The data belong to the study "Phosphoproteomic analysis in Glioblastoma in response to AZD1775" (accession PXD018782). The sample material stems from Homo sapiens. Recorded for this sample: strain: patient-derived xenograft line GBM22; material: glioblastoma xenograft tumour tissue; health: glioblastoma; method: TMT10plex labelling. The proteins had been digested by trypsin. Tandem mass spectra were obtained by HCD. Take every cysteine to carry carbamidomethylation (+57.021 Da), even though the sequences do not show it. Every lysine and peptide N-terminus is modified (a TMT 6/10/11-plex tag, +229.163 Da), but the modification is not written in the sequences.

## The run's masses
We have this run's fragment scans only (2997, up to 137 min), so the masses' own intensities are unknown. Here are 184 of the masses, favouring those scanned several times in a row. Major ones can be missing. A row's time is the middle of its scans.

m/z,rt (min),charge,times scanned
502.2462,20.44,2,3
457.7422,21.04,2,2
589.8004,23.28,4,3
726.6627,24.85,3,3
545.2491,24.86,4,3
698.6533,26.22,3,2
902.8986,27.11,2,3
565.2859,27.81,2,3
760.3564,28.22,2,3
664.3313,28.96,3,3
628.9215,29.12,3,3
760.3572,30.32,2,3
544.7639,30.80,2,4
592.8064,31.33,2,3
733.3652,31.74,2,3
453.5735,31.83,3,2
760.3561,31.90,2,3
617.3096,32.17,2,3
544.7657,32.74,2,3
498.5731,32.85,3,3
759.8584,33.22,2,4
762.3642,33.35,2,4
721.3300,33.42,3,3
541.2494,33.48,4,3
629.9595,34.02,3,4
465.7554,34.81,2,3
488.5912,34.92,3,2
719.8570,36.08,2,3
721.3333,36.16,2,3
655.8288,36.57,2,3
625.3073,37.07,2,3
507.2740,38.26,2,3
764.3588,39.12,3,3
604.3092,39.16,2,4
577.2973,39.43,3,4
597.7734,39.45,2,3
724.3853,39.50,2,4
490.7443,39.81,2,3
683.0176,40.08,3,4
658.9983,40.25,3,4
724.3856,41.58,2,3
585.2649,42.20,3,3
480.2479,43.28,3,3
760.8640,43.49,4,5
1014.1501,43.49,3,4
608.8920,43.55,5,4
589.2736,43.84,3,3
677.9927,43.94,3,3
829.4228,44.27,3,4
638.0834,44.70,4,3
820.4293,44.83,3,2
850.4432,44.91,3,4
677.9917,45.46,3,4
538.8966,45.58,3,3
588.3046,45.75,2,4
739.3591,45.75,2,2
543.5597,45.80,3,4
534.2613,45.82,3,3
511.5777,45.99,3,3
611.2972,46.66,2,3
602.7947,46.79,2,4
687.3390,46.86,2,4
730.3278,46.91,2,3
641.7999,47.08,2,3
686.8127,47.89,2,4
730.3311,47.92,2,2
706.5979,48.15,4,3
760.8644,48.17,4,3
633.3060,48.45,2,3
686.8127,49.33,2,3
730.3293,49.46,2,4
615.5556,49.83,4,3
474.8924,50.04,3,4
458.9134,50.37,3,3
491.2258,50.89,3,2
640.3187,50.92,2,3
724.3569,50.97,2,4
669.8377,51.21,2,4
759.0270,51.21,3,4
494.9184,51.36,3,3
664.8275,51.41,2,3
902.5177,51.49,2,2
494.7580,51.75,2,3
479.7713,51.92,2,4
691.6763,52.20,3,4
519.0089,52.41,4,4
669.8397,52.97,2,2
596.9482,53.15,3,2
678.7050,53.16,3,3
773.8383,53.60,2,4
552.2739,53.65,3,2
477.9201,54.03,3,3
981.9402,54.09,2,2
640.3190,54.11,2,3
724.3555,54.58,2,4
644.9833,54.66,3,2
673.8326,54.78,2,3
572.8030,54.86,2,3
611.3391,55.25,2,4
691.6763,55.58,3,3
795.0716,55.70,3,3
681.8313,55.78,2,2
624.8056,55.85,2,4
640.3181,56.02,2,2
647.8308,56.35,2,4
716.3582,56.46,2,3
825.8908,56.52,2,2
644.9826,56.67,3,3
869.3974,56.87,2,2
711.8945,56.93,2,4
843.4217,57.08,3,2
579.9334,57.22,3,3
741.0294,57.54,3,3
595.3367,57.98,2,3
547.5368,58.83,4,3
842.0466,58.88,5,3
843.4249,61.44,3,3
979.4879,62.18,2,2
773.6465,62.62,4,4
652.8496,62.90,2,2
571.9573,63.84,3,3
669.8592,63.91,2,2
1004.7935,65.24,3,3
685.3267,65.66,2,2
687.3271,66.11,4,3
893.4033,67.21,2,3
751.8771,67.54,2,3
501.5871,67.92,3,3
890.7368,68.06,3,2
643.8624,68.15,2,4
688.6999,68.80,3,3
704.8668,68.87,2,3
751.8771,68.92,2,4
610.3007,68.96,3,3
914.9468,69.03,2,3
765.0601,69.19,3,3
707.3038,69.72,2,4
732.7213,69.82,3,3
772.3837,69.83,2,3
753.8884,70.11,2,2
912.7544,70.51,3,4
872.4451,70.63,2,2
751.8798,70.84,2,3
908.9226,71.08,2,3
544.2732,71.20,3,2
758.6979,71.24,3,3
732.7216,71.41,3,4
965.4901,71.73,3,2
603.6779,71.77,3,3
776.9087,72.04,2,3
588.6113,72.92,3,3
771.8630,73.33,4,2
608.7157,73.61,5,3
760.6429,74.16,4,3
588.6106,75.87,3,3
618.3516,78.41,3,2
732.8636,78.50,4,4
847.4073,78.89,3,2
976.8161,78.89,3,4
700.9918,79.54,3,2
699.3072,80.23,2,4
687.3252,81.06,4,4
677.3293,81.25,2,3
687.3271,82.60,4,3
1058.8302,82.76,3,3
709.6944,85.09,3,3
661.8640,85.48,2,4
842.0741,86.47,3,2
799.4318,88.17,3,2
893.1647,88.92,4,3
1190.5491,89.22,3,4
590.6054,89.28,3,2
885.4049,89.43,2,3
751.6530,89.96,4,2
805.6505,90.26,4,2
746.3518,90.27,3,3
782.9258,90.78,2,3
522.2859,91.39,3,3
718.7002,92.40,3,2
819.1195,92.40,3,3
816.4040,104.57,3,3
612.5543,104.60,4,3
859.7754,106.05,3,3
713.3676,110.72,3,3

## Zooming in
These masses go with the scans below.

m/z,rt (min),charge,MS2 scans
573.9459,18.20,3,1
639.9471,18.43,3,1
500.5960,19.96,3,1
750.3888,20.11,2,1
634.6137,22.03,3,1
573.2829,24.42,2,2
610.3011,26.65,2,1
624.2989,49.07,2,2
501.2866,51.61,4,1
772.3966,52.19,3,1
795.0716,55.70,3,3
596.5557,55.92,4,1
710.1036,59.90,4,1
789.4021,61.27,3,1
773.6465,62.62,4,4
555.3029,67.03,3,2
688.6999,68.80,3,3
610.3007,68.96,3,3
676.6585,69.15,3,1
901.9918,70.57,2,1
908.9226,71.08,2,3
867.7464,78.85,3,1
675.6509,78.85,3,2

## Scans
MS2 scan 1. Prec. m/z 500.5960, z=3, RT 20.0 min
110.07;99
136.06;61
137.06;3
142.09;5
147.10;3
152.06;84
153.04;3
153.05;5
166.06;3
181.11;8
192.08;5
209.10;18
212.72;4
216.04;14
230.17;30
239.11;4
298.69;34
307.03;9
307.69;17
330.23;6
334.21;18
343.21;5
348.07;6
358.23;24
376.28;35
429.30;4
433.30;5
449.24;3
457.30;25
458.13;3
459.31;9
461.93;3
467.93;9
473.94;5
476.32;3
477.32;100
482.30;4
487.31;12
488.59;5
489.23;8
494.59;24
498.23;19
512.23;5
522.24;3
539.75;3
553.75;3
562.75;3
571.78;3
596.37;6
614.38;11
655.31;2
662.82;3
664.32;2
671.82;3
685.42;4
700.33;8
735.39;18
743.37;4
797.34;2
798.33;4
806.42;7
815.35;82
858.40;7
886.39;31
Plausible peptides:
- QVY[Phospho]DAHTK (confidence 99%)
Peak labels: 477.32 -> y2 | 110.07 -> Imm-H | 815.35 -> b4 | 376.28 -> y1 | 298.69 -> y3-H2O++ | 886.39 -> b5 | 230.17 -> whole tag | 457.30 -> b2 | 494.59 -> prec-H2O+++ | 358.23 -> b1 | 209.10 -> int AH | 334.21 -> y4-H2O++ | 307.69 -> y3++ | 216.04 -> Imm-Y(ph) | 614.38 -> y3 | 459.31 -> y2-H2O | 467.93 -> prec-H3PO4+++ | 700.33 -> b3 | 181.11 -> int AH-CO | 858.40 -> a5 | 596.37 -> y3-H2O | 330.23 -> a1 | 343.21 -> y4++ | 512.23 -> b6++ | 239.11 -> int HT | 429.30 -> a2 | 798.33 -> b4-NH3 | 685.42 -> y4 | 562.75 -> b7++ | 553.75 -> b7-H2O++ | 571.78 -> y7++ | 522.24 -> y6++ | 458.13 -> int VY[Phospho]D | 797.34 -> b4-H2O

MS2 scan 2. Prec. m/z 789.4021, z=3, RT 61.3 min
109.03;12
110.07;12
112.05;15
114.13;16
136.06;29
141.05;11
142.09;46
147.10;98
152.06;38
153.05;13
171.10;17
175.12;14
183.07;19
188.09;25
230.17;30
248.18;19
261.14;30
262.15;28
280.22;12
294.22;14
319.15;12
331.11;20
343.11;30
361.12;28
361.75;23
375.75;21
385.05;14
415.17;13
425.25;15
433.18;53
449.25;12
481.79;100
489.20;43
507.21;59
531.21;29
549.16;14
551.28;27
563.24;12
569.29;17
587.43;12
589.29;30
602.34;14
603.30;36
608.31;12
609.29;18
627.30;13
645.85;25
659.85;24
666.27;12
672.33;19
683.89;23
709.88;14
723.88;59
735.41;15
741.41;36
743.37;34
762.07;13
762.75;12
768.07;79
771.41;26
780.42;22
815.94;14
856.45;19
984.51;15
Plausible peptides:
- KYPDY[Phospho]IQIAM[Oxidation]PTESR (confidence 99%)
Peak labels: 481.79 -> b4++ | 768.07 -> prec-CH4SO+++ | 723.88 -> b7++ | 603.30 -> b5++ | 743.37 -> y7-CH4SO | 230.17 -> whole tag | 589.29 -> y5 | 262.15 -> y2 | 771.41 -> b8-H2O++ | 659.85 -> b6++ | 780.42 -> b8++ | 375.75 -> b2++ | 672.33 -> y6-CH4SO | 856.45 -> y8-CH4SO | 984.51 -> y9-CH4SO | 815.94 -> b9++ | 175.12 -> y1 | 294.22 -> b1++ | 587.43 -> b1

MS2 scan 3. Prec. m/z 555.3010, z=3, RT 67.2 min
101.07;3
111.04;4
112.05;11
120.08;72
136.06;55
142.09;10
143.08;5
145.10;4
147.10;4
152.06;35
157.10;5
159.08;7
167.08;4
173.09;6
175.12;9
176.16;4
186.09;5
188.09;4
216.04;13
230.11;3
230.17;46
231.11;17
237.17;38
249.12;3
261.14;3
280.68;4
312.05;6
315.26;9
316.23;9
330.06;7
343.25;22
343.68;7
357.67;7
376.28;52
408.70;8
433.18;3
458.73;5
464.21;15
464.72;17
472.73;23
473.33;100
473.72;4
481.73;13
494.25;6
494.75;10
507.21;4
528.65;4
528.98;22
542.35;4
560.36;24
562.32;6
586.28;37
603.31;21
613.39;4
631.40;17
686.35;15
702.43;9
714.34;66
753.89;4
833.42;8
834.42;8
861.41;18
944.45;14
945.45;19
Plausible peptides:
- IY[Phospho]QFTAASPK (confidence 99%)
Peak labels: 473.33 -> y2 | 120.08 -> Imm-F | 714.34 -> b3 | 376.28 -> y1 | 230.17 -> whole tag | 237.17 -> y2++ | 586.28 -> b2 | 560.36 -> y3 | 343.25 -> b1 | 861.41 -> b4 | 631.40 -> y4 | 231.11 -> int FT-H2O | 686.35 -> a3 | 944.45 -> b5-H2O | 216.04 -> Imm-Y(ph) | 702.43 -> y5 | 315.26 -> a1 | 834.42 -> a4 iso1 | 833.42 -> a4 | 159.08 -> int AS | 173.09 -> int TA | 143.08 -> int AA | 613.39 -> y4-H2O | 280.68 -> y3++ | 145.10 -> int TA-CO | 542.35 -> y3-H2O | 249.12 -> int FT | 101.07 -> Imm-Q | 230.11 -> int AAS

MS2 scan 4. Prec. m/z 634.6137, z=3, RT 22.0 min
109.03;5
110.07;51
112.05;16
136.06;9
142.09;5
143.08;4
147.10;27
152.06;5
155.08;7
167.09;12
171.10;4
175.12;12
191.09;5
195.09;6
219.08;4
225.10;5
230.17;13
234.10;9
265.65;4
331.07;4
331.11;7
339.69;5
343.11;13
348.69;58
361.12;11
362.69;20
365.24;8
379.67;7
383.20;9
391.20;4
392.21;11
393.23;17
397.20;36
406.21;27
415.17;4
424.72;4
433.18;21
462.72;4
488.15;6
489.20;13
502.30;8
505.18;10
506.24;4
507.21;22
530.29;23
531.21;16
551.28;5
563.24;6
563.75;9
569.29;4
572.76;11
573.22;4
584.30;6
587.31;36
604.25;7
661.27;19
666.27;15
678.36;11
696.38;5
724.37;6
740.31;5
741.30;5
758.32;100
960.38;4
Plausible peptides:
- YHGHSMSDPGVSY[Phospho]R (confidence 99%)
Peak labels: 758.32 -> y6 | 110.07 -> Imm-H | 587.31 -> b3 | 397.20 -> b5-H2O++ | 406.21 -> b5++ | 530.29 -> b2 | 362.69 -> b4++ | 661.27 -> y5 | 393.23 -> b1 | 230.17 -> whole tag | 175.12 -> y1 | 167.09 -> int HG-CO | 572.76 -> b8++ | 505.18 -> y3 | 563.75 -> b8-H2O++ | 365.24 -> a1 | 502.30 -> a2 | 604.25 -> y4 | 379.67 -> y6++ | 155.08 -> int PG | 195.09 -> int HG | 488.15 -> y3-NH3 | 724.37 -> b4 | 191.09 -> int SM-CO | 740.31 -> y6-H2O | 741.30 -> y6-NH3 | 696.38 -> a4 | 225.10 -> int HS | 462.72 -> b6-H2O++ | 506.24 -> b7-H2O++ | 331.07 -> int SY[Phospho] | 219.08 -> int SM | 265.65 -> b2++ | 960.38 -> y8

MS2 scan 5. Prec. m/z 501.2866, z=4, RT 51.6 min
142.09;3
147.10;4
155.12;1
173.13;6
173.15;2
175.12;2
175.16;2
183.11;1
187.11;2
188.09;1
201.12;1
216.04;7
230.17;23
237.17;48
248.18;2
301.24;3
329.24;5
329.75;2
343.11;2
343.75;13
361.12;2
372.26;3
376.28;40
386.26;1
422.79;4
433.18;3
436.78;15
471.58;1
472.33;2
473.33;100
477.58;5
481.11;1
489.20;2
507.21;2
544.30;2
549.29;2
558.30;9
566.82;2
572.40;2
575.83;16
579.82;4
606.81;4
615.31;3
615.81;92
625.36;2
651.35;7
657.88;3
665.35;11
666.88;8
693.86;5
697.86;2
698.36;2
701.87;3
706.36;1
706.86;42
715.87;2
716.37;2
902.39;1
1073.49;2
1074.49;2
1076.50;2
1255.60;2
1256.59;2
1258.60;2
Plausible peptides:
- VKGEY[Phospho]DVTVPK (confidence 98%)
Peak labels: 473.33 -> y2 | 615.81 -> b6++ | 237.17 -> y2++ | 706.86 -> b8-H2O++ | 376.28 -> y1 | 230.17 -> whole tag | 436.78 -> b4++ | 343.75 -> b2++ | 665.35 -> b7++ | 558.30 -> b5++ | 216.04 -> Imm-Y(ph) | 173.13 -> int VT-CO | 329.24 -> b1 | 606.81 -> b6-H2O++ | 372.26 -> b3++ | 301.24 -> a1 | 716.37 -> b8++ iso1 | 715.87 -> b8++ | 572.40 -> y3 | 549.29 -> b5-H2O++ | 201.12 -> int VT | 183.11 -> int VT-H2O

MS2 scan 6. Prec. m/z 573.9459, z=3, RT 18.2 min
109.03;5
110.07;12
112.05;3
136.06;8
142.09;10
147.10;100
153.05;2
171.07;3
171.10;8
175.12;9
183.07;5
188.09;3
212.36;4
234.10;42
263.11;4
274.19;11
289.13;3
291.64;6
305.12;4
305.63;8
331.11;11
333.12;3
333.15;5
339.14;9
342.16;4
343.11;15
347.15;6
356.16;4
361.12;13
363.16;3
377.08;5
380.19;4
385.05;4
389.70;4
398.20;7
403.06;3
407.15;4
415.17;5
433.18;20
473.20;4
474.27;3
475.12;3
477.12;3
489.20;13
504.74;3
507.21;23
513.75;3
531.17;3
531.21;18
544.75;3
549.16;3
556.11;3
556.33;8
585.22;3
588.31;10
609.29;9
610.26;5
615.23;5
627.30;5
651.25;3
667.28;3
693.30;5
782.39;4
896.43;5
Plausible peptides:
- Y[Phospho]HTINGHNAEVR (confidence 99%)
Peak labels: 110.07 -> Imm-H | 274.19 -> y2 | 588.31 -> y5 | 175.12 -> y1 | 305.63 -> b2++ | 347.15 -> b3-H2O++ | 896.43 -> y8 | 610.26 -> b2 | 693.30 -> b3-H2O | 356.16 -> b3++ | 473.20 -> b1 | 782.39 -> y7 | 474.27 -> y4

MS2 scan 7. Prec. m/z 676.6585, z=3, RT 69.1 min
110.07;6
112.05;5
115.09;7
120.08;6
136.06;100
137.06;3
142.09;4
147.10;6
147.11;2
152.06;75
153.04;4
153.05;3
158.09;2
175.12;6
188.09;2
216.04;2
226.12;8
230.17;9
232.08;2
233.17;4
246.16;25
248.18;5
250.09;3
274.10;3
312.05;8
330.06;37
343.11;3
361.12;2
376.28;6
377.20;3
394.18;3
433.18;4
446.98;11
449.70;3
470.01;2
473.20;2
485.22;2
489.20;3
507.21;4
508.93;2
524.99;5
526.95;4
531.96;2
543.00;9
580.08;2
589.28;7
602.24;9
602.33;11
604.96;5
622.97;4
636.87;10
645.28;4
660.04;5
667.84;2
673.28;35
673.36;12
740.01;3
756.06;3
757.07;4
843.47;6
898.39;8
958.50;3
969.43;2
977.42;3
Plausible peptides:
- Y[Phospho]EAPQATDGLAGALDAR (confidence 99%)
Peak labels: 673.28 -> b3 | 246.16 -> y2 | 673.36 -> y7 | 602.33 -> y6 | 230.17 -> whole tag | 602.24 -> b2 | 898.39 -> b5 | 843.47 -> y9 | 175.12 -> y1 | 645.28 -> a3 | 958.50 -> y10 | 274.10 -> int TDG | 158.09 -> y1-NH3 | 969.43 -> b6 | 473.20 -> b1 | 216.04 -> Imm-Y(ph)

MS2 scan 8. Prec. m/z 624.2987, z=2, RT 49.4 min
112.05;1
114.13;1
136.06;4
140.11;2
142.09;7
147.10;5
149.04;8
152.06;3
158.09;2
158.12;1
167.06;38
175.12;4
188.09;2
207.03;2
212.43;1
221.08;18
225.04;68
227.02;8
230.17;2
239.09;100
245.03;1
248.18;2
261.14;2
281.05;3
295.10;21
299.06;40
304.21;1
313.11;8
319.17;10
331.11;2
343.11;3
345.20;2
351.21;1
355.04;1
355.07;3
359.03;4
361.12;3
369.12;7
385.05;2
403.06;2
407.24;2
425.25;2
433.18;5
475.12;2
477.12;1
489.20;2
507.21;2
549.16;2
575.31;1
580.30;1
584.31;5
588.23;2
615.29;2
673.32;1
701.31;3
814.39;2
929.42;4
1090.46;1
Plausible peptides:
- DY[Phospho]LIDGSR (confidence 90%)
Peak labels: 319.17 -> y3 | 175.12 -> y1 | 929.42 -> b5 | 701.31 -> b3 | 230.17 -> whole tag | 158.09 -> y1-NH3 | 345.20 -> b1 | 615.29 -> prec-H2O++ | 814.39 -> b4 | 588.23 -> b2 | 575.31 -> prec-H3PO4++ | 673.32 -> a3

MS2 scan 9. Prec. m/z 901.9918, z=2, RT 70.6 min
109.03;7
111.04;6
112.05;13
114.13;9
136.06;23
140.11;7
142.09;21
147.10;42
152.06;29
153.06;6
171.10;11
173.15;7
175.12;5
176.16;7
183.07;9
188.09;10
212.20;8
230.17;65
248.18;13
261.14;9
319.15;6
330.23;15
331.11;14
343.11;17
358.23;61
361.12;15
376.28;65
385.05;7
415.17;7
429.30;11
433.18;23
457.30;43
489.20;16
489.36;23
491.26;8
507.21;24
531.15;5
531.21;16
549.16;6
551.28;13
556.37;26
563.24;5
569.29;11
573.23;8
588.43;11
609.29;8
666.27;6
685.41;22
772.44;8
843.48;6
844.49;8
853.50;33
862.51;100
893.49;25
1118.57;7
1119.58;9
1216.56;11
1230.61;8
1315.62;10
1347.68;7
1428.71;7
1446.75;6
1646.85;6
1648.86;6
Plausible peptides:
- QVVESAY[Phospho]EVIK (confidence 99%)
Peak labels: 376.28 -> y1 | 230.17 -> whole tag | 358.23 -> b1 | 457.30 -> b2 | 556.37 -> b3 | 489.36 -> y2 | 685.41 -> b4 | 330.23 -> a1 | 551.28 -> y7-NH3++ | 429.30 -> a2 | 588.43 -> y3 | 1119.58 -> y7 iso1 | 772.44 -> b5 | 1118.57 -> y7 | 843.48 -> b6 | 531.15 -> int ESAY[Phospho]

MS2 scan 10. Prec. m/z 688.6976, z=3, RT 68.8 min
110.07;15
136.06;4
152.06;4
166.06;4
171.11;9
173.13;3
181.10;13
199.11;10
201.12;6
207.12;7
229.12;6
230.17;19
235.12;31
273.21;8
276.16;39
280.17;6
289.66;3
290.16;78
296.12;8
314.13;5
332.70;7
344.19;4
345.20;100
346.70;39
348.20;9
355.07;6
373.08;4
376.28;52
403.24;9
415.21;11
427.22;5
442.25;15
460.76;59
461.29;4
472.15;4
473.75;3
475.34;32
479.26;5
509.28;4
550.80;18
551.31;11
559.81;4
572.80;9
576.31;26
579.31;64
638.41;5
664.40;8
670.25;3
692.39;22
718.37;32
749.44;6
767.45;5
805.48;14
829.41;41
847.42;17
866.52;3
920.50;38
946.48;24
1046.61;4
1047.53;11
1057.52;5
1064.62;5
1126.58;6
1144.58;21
Plausible peptides:
- DPHLLDPTVEY[Phospho]VK (confidence 99%)
Peak labels: 345.20 -> b1 | 290.16 -> b3++ | 579.31 -> b3 | 460.76 -> b6++ | 376.28 -> y1 | 829.41 -> y4-H2O | 346.70 -> b4++ | 920.50 -> b6 | 475.34 -> y2 | 718.37 -> y3 | 235.12 -> int PH | 576.31 -> int PHLLD | 946.48 -> y5 | 692.39 -> b4 | 1144.58 -> y7 | 230.17 -> whole tag | 550.80 -> b8-H2O++ | 847.42 -> y4 | 442.25 -> b2 | 110.07 -> Imm-H | 805.48 -> b5 | 181.10 -> int PT-H2O | 1047.53 -> y6 | 551.31 -> a3 | 415.21 -> y4-H2O++ | 199.11 -> int PT | 171.11 -> int PT-CO | 572.80 -> y7++ | 403.24 -> b5++ | 348.20 -> int PHL | 664.40 -> a4 | 296.12 -> int DPT-H2O | 207.12 -> int PH-CO | 1126.58 -> y7-H2O | 355.07 -> int EY[Phospho]-H2O | 201.12 -> int TV | 229.12 -> int LD | 479.26 -> int HLLD | 427.22 -> int LDPT | 314.13 -> int DPT | 472.15 -> int VEY[Phospho] | 509.28 -> b7++ | 559.81 -> b8++ | 461.29 -> int PHLL | 373.08 -> int EY[Phospho] | 173.13 -> int TV-CO | 473.75 -> y5++ | 670.25 -> int PTVEY[Phospho]

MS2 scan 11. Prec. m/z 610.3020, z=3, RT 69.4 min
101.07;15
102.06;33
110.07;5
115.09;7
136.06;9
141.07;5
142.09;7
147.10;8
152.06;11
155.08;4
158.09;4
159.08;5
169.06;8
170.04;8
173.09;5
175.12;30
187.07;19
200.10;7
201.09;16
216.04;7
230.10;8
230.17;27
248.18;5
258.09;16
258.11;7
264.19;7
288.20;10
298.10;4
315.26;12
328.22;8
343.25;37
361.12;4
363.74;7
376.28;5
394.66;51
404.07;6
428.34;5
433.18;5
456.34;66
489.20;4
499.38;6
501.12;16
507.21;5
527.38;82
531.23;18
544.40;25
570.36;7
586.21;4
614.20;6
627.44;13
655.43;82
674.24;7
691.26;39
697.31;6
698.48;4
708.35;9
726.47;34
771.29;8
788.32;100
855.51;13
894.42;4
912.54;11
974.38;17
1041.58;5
Plausible peptides:
- LLAQAEGEPCY[Phospho]IR (confidence 99%)
Peak labels: 788.32 -> y5 | 527.38 -> b3 | 655.43 -> b4 | 456.34 -> b2 | 394.66 -> y5++ | 691.26 -> y4 | 343.25 -> b1 | 726.47 -> b5 | 102.06 -> Imm-E | 175.12 -> y1 | 230.17 -> whole tag | 187.07 -> int EG | 531.23 -> y3 | 974.38 -> y7 | 258.09 -> int PC | 501.12 -> int PCY[Phospho] | 201.09 -> int AE | 101.07 -> Imm-Q | 627.44 -> a4 | 855.51 -> b6 | 315.26 -> a1 | 912.54 -> b7 | 288.20 -> y2 | 230.10 -> int PC-CO | 169.06 -> int EG-H2O | 771.29 -> y5-NH3 | 674.24 -> y4-NH3 | 216.04 -> Imm-Y(ph) | 200.10 -> int AQ | 258.11 -> int AEG | 614.20 -> int PCY[Phospho]I | 404.07 -> int CY[Phospho] | 499.38 -> a3 | 428.34 -> a2 | 173.09 -> int AE-CO | 159.08 -> int EG-CO | 1041.58 -> b8 | 158.09 -> y1-NH3 | 698.48 -> a5

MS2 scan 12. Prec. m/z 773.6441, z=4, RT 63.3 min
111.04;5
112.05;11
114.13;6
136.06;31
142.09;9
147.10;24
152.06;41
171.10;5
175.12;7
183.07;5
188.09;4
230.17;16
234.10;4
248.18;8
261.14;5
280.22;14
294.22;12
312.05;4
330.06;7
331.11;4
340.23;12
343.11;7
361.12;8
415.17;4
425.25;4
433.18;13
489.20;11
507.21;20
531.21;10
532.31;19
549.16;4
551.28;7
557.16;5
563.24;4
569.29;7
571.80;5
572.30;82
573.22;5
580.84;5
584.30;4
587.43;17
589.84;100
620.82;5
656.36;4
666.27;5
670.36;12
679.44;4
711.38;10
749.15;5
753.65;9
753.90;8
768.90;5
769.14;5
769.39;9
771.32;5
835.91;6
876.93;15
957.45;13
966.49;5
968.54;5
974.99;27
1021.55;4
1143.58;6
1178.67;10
Plausible peptides:
- KPTY[Phospho]DPVSEDQDPLSSDFKR (confidence 99%)
Peak labels: 589.84 -> y8++ | 572.30 -> b5++ | 974.99 -> y15++ | 532.31 -> y7-H2O++ | 587.43 -> b1 | 230.17 -> whole tag | 876.93 -> y13++ | 957.45 -> b12++ | 670.36 -> b7++ | 294.22 -> b1++ | 340.23 -> y3++ | 1178.67 -> y8 | 711.38 -> y10++ | 769.39 -> prec-NH3++++ | 175.12 -> y1 | 835.91 -> b10++ | 1143.58 -> b5 | 620.82 -> b6++ | 580.84 -> y8-H2O++ | 557.16 -> int PTY[Phospho]D | 769.14 -> prec-H2O++++ | 768.90 -> y11++ | 749.15 -> prec-H3PO4++++ | 966.49 -> y15-NH3++ | 968.54 -> y6 | 679.44 -> y3

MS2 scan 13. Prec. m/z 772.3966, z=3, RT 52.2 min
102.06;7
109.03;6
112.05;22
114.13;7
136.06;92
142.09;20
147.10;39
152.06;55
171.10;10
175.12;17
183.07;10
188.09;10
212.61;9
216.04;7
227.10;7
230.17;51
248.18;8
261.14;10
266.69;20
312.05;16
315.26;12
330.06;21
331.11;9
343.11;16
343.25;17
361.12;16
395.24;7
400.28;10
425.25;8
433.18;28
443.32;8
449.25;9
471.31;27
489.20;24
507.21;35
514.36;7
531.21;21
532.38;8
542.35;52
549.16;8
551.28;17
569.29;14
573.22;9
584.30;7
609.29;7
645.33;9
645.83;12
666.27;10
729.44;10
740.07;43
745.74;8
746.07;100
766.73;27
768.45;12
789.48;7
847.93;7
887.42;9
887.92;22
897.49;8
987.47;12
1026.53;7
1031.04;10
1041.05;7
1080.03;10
Plausible peptides:
- LGAAPEEESAY[Phospho]VAGEKR (confidence 95%)
Peak labels: 542.35 -> b4 | 230.17 -> whole tag | 766.73 -> prec-NH3+++ | 471.31 -> b3 | 266.69 -> y2++ | 343.25 -> b1 | 175.12 -> y1 | 315.26 -> a1 | 645.83 -> y9++ iso1 | 768.45 -> b6 | 400.28 -> b2 | 645.33 -> y9++ | 887.42 -> y13++ | 443.32 -> a3 | 897.49 -> b7 | 532.38 -> y2 | 216.04 -> Imm-Y(ph) | 1026.53 -> b8 | 102.06 -> Imm-E | 514.36 -> a4 | 789.48 -> y5 | 395.24 -> y5++

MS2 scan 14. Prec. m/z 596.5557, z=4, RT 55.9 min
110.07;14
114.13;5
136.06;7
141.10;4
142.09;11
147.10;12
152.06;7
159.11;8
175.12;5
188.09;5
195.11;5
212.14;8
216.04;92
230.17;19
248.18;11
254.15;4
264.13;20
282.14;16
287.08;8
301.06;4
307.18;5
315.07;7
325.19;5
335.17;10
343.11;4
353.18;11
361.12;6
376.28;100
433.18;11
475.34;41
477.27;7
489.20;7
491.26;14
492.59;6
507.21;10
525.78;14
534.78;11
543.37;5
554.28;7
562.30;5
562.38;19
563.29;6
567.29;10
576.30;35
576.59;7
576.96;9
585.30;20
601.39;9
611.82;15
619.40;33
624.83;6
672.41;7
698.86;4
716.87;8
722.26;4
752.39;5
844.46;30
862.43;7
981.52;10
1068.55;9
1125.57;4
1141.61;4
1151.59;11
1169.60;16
Plausible peptides:
- LSLEGDHSTPPS[Phospho]AYGSVK (confidence 60%)
- LSLEGDHST[Phospho]PPSAYGSVK (confidence 25%)
- LSLEGDHSTPPSAY[Phospho]GSVK (confidence 15%)
Peak labels under the best match: 376.28 -> y1 | 475.34 -> y2 | 576.30 -> b9-H2O++ | 619.40 -> y4 | 844.46 -> b6 | 585.30 -> b9++ | 230.17 -> whole tag | 562.38 -> y3 | 1169.60 -> b9 | 110.07 -> Imm-H | 525.78 -> b8-H2O++ | 491.26 -> b7++ | 1151.59 -> b9-H2O | 534.78 -> b8++ | 981.52 -> b7 | 1068.55 -> b8 | 601.39 -> y4-H2O | 716.87 -> b12-H3PO4++ | 672.41 -> b4 | 862.43 -> b15-H3PO4++ | 624.83 -> b10-H2O++ | 752.39 -> b13-H3PO4++ | 543.37 -> b3 | 195.11 -> int PP | 1141.61 -> a9

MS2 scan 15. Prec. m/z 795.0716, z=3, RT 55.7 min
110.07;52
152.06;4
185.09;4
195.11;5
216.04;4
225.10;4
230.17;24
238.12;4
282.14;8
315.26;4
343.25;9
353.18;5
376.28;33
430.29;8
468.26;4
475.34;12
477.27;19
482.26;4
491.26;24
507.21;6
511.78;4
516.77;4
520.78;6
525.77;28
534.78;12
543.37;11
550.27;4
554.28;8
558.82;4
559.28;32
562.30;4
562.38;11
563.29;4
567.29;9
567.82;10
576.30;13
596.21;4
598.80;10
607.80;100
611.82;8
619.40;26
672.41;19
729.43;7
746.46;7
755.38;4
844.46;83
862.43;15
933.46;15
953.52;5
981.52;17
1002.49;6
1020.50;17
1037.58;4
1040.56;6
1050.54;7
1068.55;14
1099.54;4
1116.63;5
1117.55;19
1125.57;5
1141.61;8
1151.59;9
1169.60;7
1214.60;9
Plausible peptides:
- LSLEGDHSTPPSAY[Phospho]GSVK (confidence 99%)
Peak labels: 607.80 -> y9++ | 844.46 -> b6 | 110.07 -> Imm-H | 376.28 -> y1 | 559.28 -> y8++ | 525.77 -> b8-H2O++ | 619.40 -> y4 | 230.17 -> whole tag | 491.26 -> b7++ | 1117.55 -> y8 | 672.41 -> b4 | 1020.50 -> y7 | 981.52 -> b7 | 862.43 -> y5 | 933.46 -> y6 | 1068.55 -> b8 | 576.30 -> b9-H2O++ | 534.78 -> b8++ | 475.34 -> y2 | 543.37 -> b3 | 562.38 -> y3 | 598.80 -> y9-H2O++ | 343.25 -> b1 | 1214.60 -> y9 | 1151.59 -> b9-H2O | 430.29 -> b2 | 282.14 -> int PPS | 1141.61 -> a9 | 1169.60 -> b9 | 729.43 -> b5 | 1050.54 -> b8-H2O | 1002.49 -> y7-H2O | 1040.56 -> a8 | 353.18 -> int PPSA | 953.52 -> a7 | 195.11 -> int PP | 216.04 -> Imm-Y(ph) | 482.26 -> b7-H2O++ | 1099.54 -> y8-H2O | 550.27 -> y8-H2O++ | 185.09 -> int PS | 596.21 -> int PPSAY[Phospho] | 315.26 -> a1 | 225.10 -> int HS

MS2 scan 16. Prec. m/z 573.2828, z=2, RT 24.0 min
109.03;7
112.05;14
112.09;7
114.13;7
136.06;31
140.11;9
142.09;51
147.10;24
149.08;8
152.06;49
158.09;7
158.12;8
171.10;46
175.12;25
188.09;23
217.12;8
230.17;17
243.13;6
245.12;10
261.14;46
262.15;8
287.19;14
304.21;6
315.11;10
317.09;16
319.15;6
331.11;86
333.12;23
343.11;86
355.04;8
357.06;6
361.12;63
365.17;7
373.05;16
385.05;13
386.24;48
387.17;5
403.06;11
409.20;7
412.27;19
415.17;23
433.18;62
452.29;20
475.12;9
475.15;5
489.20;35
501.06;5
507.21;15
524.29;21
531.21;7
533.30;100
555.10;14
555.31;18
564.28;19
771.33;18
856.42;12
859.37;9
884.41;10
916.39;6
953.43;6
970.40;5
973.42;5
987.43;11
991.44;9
Plausible peptides:
- GPSY[Phospho]GLSR (confidence 90%)
Peak labels: 175.12 -> y1 | 524.29 -> prec-H3PO4++ | 564.28 -> prec-H2O++ | 771.33 -> b5 | 230.17 -> whole tag | 287.19 -> b1 | 856.42 -> a6 | 884.41 -> b6 | 245.12 -> y2-NH3 | 859.37 -> y7 | 262.15 -> y2 | 158.09 -> y1-NH3 | 112.09 -> Imm-R-NH3 | 953.43 -> b7-H2O

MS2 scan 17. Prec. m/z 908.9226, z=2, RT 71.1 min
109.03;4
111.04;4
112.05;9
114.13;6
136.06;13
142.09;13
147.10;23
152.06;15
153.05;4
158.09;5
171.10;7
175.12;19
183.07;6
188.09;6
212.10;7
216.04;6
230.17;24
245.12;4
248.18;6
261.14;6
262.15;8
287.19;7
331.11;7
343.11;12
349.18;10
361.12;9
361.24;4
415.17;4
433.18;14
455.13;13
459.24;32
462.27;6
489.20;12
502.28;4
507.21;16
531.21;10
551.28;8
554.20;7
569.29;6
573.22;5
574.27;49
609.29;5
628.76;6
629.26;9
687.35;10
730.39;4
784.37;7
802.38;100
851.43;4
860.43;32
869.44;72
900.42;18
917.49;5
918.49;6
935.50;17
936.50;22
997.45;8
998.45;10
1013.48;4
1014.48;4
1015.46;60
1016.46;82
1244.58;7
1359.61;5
Plausible peptides:
- GGDDLDPNY[Phospho]VLSSR (confidence 99%)
Peak labels: 802.38 -> b6 | 1015.46 -> y8 | 574.27 -> b4 | 459.24 -> b3 | 230.17 -> whole tag | 175.12 -> y1 | 455.13 -> int PNY[Phospho] | 687.35 -> b5 | 349.18 -> y3 | 262.15 -> y2 | 997.45 -> y8-H2O | 784.37 -> b6-H2O | 287.19 -> b1 | 554.20 -> int PNY[Phospho]V | 462.27 -> y4 | 216.04 -> Imm-Y(ph) | 158.09 -> y1-NH3 | 1014.48 -> b8 iso1 | 245.12 -> y2-NH3 | 1013.48 -> b8

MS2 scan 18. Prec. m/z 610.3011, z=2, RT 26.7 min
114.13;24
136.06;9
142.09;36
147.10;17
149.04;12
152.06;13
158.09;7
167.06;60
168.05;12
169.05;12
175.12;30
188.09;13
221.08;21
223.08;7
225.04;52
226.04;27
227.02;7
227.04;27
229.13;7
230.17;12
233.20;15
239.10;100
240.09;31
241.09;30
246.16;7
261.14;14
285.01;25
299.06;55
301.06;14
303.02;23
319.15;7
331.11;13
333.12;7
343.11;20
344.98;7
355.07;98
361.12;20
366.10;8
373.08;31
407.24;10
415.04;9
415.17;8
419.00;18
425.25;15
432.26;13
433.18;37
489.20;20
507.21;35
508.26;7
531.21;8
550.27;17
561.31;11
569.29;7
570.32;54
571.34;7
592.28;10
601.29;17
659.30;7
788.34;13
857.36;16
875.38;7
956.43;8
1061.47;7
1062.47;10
Plausible peptides:
- SY[Phospho]VESVAR (confidence 90%)
Peak labels: 175.12 -> y1 | 601.29 -> prec-H2O++ | 857.36 -> b5-H2O | 432.26 -> y4 | 788.34 -> b4 | 230.17 -> whole tag | 561.31 -> prec-H3PO4++ | 956.43 -> b6-H2O | 229.13 -> y2-NH3 | 158.09 -> y1-NH3 | 875.38 -> b5 | 246.16 -> y2 | 659.30 -> b3

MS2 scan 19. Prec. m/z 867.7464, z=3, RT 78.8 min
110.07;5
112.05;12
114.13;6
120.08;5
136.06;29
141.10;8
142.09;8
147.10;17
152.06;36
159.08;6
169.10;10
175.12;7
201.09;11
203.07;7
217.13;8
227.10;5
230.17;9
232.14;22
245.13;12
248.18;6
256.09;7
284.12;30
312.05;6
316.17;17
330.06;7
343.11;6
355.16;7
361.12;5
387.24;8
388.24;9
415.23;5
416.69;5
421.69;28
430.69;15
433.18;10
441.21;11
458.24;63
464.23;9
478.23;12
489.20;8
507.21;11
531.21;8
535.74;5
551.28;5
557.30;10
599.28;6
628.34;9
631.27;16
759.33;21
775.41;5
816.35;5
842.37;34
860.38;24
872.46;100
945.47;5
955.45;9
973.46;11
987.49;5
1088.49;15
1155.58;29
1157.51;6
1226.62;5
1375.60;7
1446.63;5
Plausible peptides:
- SAY[Phospho]QTIDSAEAPADPFAVPEGR (confidence 99%)
Peak labels: 872.46 -> y8 | 458.24 -> y4 | 842.37 -> b5-H2O | 284.12 -> int PAD | 1155.58 -> y11 | 860.38 -> b5 | 232.14 -> y2 | 759.33 -> b4 | 316.17 -> int PFA | 631.27 -> b3 | 1088.49 -> b7 | 245.13 -> int PF | 201.09 -> int AE | 441.21 -> y4-NH3 | 973.46 -> b6 | 169.10 -> int AP | 557.30 -> y5 | 955.45 -> b6-H2O | 230.17 -> whole tag | 628.34 -> y6 | 388.24 -> b2 | 217.13 -> int PF-CO | 141.10 -> int AP-CO | 355.16 -> int APAD | 1375.60 -> b10 | 203.07 -> int DS | 175.12 -> y1 | 1157.51 -> b8-H2O | 599.28 -> int PADPFA | 159.08 -> int SA | 415.23 -> int PFAV | 1226.62 -> y12 | 227.10 -> int PE | 775.41 -> y7 | 987.49 -> y9 | 1446.63 -> b11 | 945.47 -> a6 | 120.08 -> Imm-F

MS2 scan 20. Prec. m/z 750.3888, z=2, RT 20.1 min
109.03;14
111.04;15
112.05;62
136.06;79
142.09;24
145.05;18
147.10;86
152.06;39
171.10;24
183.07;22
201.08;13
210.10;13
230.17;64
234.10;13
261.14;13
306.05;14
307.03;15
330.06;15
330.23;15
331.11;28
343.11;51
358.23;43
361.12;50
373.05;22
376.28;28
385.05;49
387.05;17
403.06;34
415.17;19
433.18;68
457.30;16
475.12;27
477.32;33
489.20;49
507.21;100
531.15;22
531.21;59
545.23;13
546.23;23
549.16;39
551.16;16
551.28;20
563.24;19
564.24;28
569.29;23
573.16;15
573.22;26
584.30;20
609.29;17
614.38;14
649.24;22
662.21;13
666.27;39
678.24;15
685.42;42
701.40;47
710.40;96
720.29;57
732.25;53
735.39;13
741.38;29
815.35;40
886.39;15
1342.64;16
The same neutral mass as scan 1, at another charge and at about the same time. Recurring here: that scan's b1, b2, b4, b5, y1, y2, y3 and y4.
Plausible peptides:
- QVY[Phospho]DAHTK (confidence 99%)
Peak labels: 230.17 -> whole tag | 701.40 -> prec-H3PO4++ | 358.23 -> b1 | 685.42 -> y4 | 815.35 -> b4 | 477.32 -> y2 | 741.38 -> prec-H2O++ | 376.28 -> y1 | 457.30 -> b2 | 330.23 -> a1 | 886.39 -> b5 | 614.38 -> y3

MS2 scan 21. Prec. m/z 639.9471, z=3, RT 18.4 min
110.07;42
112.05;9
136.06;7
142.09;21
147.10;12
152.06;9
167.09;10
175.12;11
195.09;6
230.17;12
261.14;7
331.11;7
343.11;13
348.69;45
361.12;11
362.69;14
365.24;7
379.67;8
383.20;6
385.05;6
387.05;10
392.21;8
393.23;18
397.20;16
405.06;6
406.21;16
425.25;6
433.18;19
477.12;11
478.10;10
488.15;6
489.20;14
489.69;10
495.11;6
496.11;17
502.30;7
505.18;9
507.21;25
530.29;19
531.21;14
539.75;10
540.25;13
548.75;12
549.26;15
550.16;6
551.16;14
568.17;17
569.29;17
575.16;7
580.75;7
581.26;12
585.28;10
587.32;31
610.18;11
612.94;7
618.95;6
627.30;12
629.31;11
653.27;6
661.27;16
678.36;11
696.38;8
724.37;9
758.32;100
Compared with scan 4, the neutral mass is about 16.00 Da heavier. Shared peaks include scan 4's b4, b4++, b5++, y1, y3, y5, y6 and y6++. Moved by the same mass, divided by the ion's charge: scan 4's b8++ to 580.75.
Plausible peptides:
- YHGHSM[Oxidation]SDPGVSY[Phospho]R (confidence 99%)
Peak labels: 758.32 -> y6 | 110.07 -> Imm-H | 587.32 -> b3 | 530.29 -> b2 | 393.23 -> b1 | 406.21 -> b5++ | 397.20 -> b5-H2O++ | 661.27 -> y5 | 362.69 -> b4++ | 230.17 -> whole tag | 175.12 -> y1 | 167.09 -> int HG-CO | 505.18 -> y3 | 724.37 -> b4 | 379.67 -> y6++ | 696.38 -> a4 | 365.24 -> a1 | 580.75 -> b8++ | 502.30 -> a2 | 488.15 -> y3-NH3 | 195.09 -> int HG

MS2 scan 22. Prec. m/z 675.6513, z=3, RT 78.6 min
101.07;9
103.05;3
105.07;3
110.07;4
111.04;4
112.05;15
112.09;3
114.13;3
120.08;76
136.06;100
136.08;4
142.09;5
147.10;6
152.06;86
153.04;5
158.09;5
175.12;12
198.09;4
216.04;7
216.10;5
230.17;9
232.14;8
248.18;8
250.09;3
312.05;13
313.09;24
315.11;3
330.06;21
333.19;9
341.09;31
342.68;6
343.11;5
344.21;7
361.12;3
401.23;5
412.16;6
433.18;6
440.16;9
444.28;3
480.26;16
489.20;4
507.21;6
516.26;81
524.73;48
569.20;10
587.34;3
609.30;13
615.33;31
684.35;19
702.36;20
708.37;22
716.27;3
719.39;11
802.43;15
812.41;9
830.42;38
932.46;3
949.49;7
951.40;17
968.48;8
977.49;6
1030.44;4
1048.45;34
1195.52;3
Plausible peptides:
- NGDVSQFPY[Phospho]VEFTGR (confidence 99%)
Peak labels: 516.26 -> b3 | 120.08 -> Imm-F | 524.73 -> y8++ | 830.42 -> b6 | 1048.45 -> y8 | 615.33 -> b4 | 341.09 -> int PY[Phospho] | 313.09 -> int PY[Phospho]-CO | 708.37 -> y6 | 702.36 -> b5 | 684.35 -> b5-H2O | 951.40 -> y7 | 480.26 -> y4 | 802.43 -> a6 | 609.30 -> y5 | 175.12 -> y1 | 569.20 -> int PY[Phospho]VE | 440.16 -> int PY[Phospho]V | 333.19 -> y3 | 101.07 -> Imm-Q | 812.41 -> b6-H2O | 230.17 -> whole tag | 232.14 -> y2 | 344.21 -> b1 | 949.49 -> a7 | 216.04 -> Imm-Y(ph) | 977.49 -> b7 | 216.10 -> int SQ | 158.09 -> y1-NH3 | 343.11 -> int Y[Phospho]V | 401.23 -> b2 | 1030.44 -> y8-H2O | 198.09 -> int SQ-H2O | 136.08 -> Imm-Y | 1195.52 -> y9 | 587.34 -> a4 | 315.11 -> int Y[Phospho]V-CO | 716.27 -> int PY[Phospho]VEF | 112.09 -> Imm-R-NH3

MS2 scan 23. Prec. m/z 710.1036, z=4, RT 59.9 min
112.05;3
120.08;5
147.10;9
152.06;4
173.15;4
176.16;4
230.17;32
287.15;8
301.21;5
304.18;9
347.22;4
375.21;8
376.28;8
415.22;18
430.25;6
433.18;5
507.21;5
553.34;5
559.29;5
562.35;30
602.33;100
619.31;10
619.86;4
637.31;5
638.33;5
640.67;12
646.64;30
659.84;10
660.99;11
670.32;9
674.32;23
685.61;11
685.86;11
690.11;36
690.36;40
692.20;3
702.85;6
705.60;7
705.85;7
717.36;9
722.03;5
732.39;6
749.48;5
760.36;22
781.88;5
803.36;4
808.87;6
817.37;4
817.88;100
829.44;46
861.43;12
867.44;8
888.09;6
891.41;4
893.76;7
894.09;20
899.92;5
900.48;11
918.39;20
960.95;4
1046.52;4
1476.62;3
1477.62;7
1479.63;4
Plausible peptides:
- AEEDEDKEDDFRAPLY[Phospho]K (confidence 99%)
Peak labels: 817.88 -> b10++ | 602.33 -> y7++ | 829.44 -> y4 | 230.17 -> whole tag | 646.64 -> b12+++ | 674.32 -> b4 | 760.36 -> b9++ | 918.39 -> b6 | 415.22 -> y4++ | 640.67 -> y11+++ | 685.61 -> prec-H3PO4++++ | 685.86 -> prec-H3PO4++++ iso1 | 900.48 -> y5 | 659.84 -> y8++ | 619.31 -> y2 | 717.36 -> y9++ | 670.32 -> b13+++ | 304.18 -> int FR | 375.21 -> int FRA | 376.28 -> y1 | 705.85 -> prec-NH3++++ | 705.60 -> prec-H2O++++ | 808.87 -> b10-H2O++ | 430.25 -> b2 | 702.85 -> b8++ | 732.39 -> y3 | 559.29 -> b3 | 638.33 -> b7++ | 722.03 -> y13+++ | 781.88 -> y10++ | 301.21 -> b1 | 120.08 -> Imm-F | 960.95 -> b12-NH3++ | 891.41 -> b11++ | 803.36 -> b5

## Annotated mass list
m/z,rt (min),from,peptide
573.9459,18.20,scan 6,Y[Phospho]HTINGHNAEVR
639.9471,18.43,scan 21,YHGHSM[Oxidation]SDPGVSY[Phospho]R
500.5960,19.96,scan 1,QVY[Phospho]DAHTK
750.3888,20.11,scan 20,QVY[Phospho]DAHTK
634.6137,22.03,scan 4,YHGHSMSDPGVSY[Phospho]R
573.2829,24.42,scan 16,GPSY[Phospho]GLSR
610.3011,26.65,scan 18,SY[Phospho]VESVAR
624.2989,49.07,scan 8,DY[Phospho]LIDGSR
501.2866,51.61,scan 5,VKGEY[Phospho]DVTVPK
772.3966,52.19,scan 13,LGAAPEEESAY[Phospho]VAGEKR
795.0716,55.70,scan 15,LSLEGDHSTPPSAY[Phospho]GSVK
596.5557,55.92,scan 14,LSLEGDHSTPPS[Phospho]AYGSVK (site uncertain)
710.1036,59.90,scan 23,AEEDEDKEDDFRAPLY[Phospho]K
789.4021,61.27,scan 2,KYPDY[Phospho]IQIAM[Oxidation]PTESR
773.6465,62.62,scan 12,KPTY[Phospho]DPVSEDQDPLSSDFKR
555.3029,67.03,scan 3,IY[Phospho]QFTAASPK
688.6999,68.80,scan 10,DPHLLDPTVEY[Phospho]VK
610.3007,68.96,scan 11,LLAQAEGEPCY[Phospho]IR
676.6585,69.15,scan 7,Y[Phospho]EAPQATDGLAGALDAR
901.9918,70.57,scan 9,QVVESAY[Phospho]EVIK
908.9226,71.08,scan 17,GGDDLDPNY[Phospho]VLSSR
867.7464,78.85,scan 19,SAY[Phospho]QTIDSAEAPADPFAVPEGR
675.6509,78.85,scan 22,NGDVSQFPY[Phospho]VEFTGR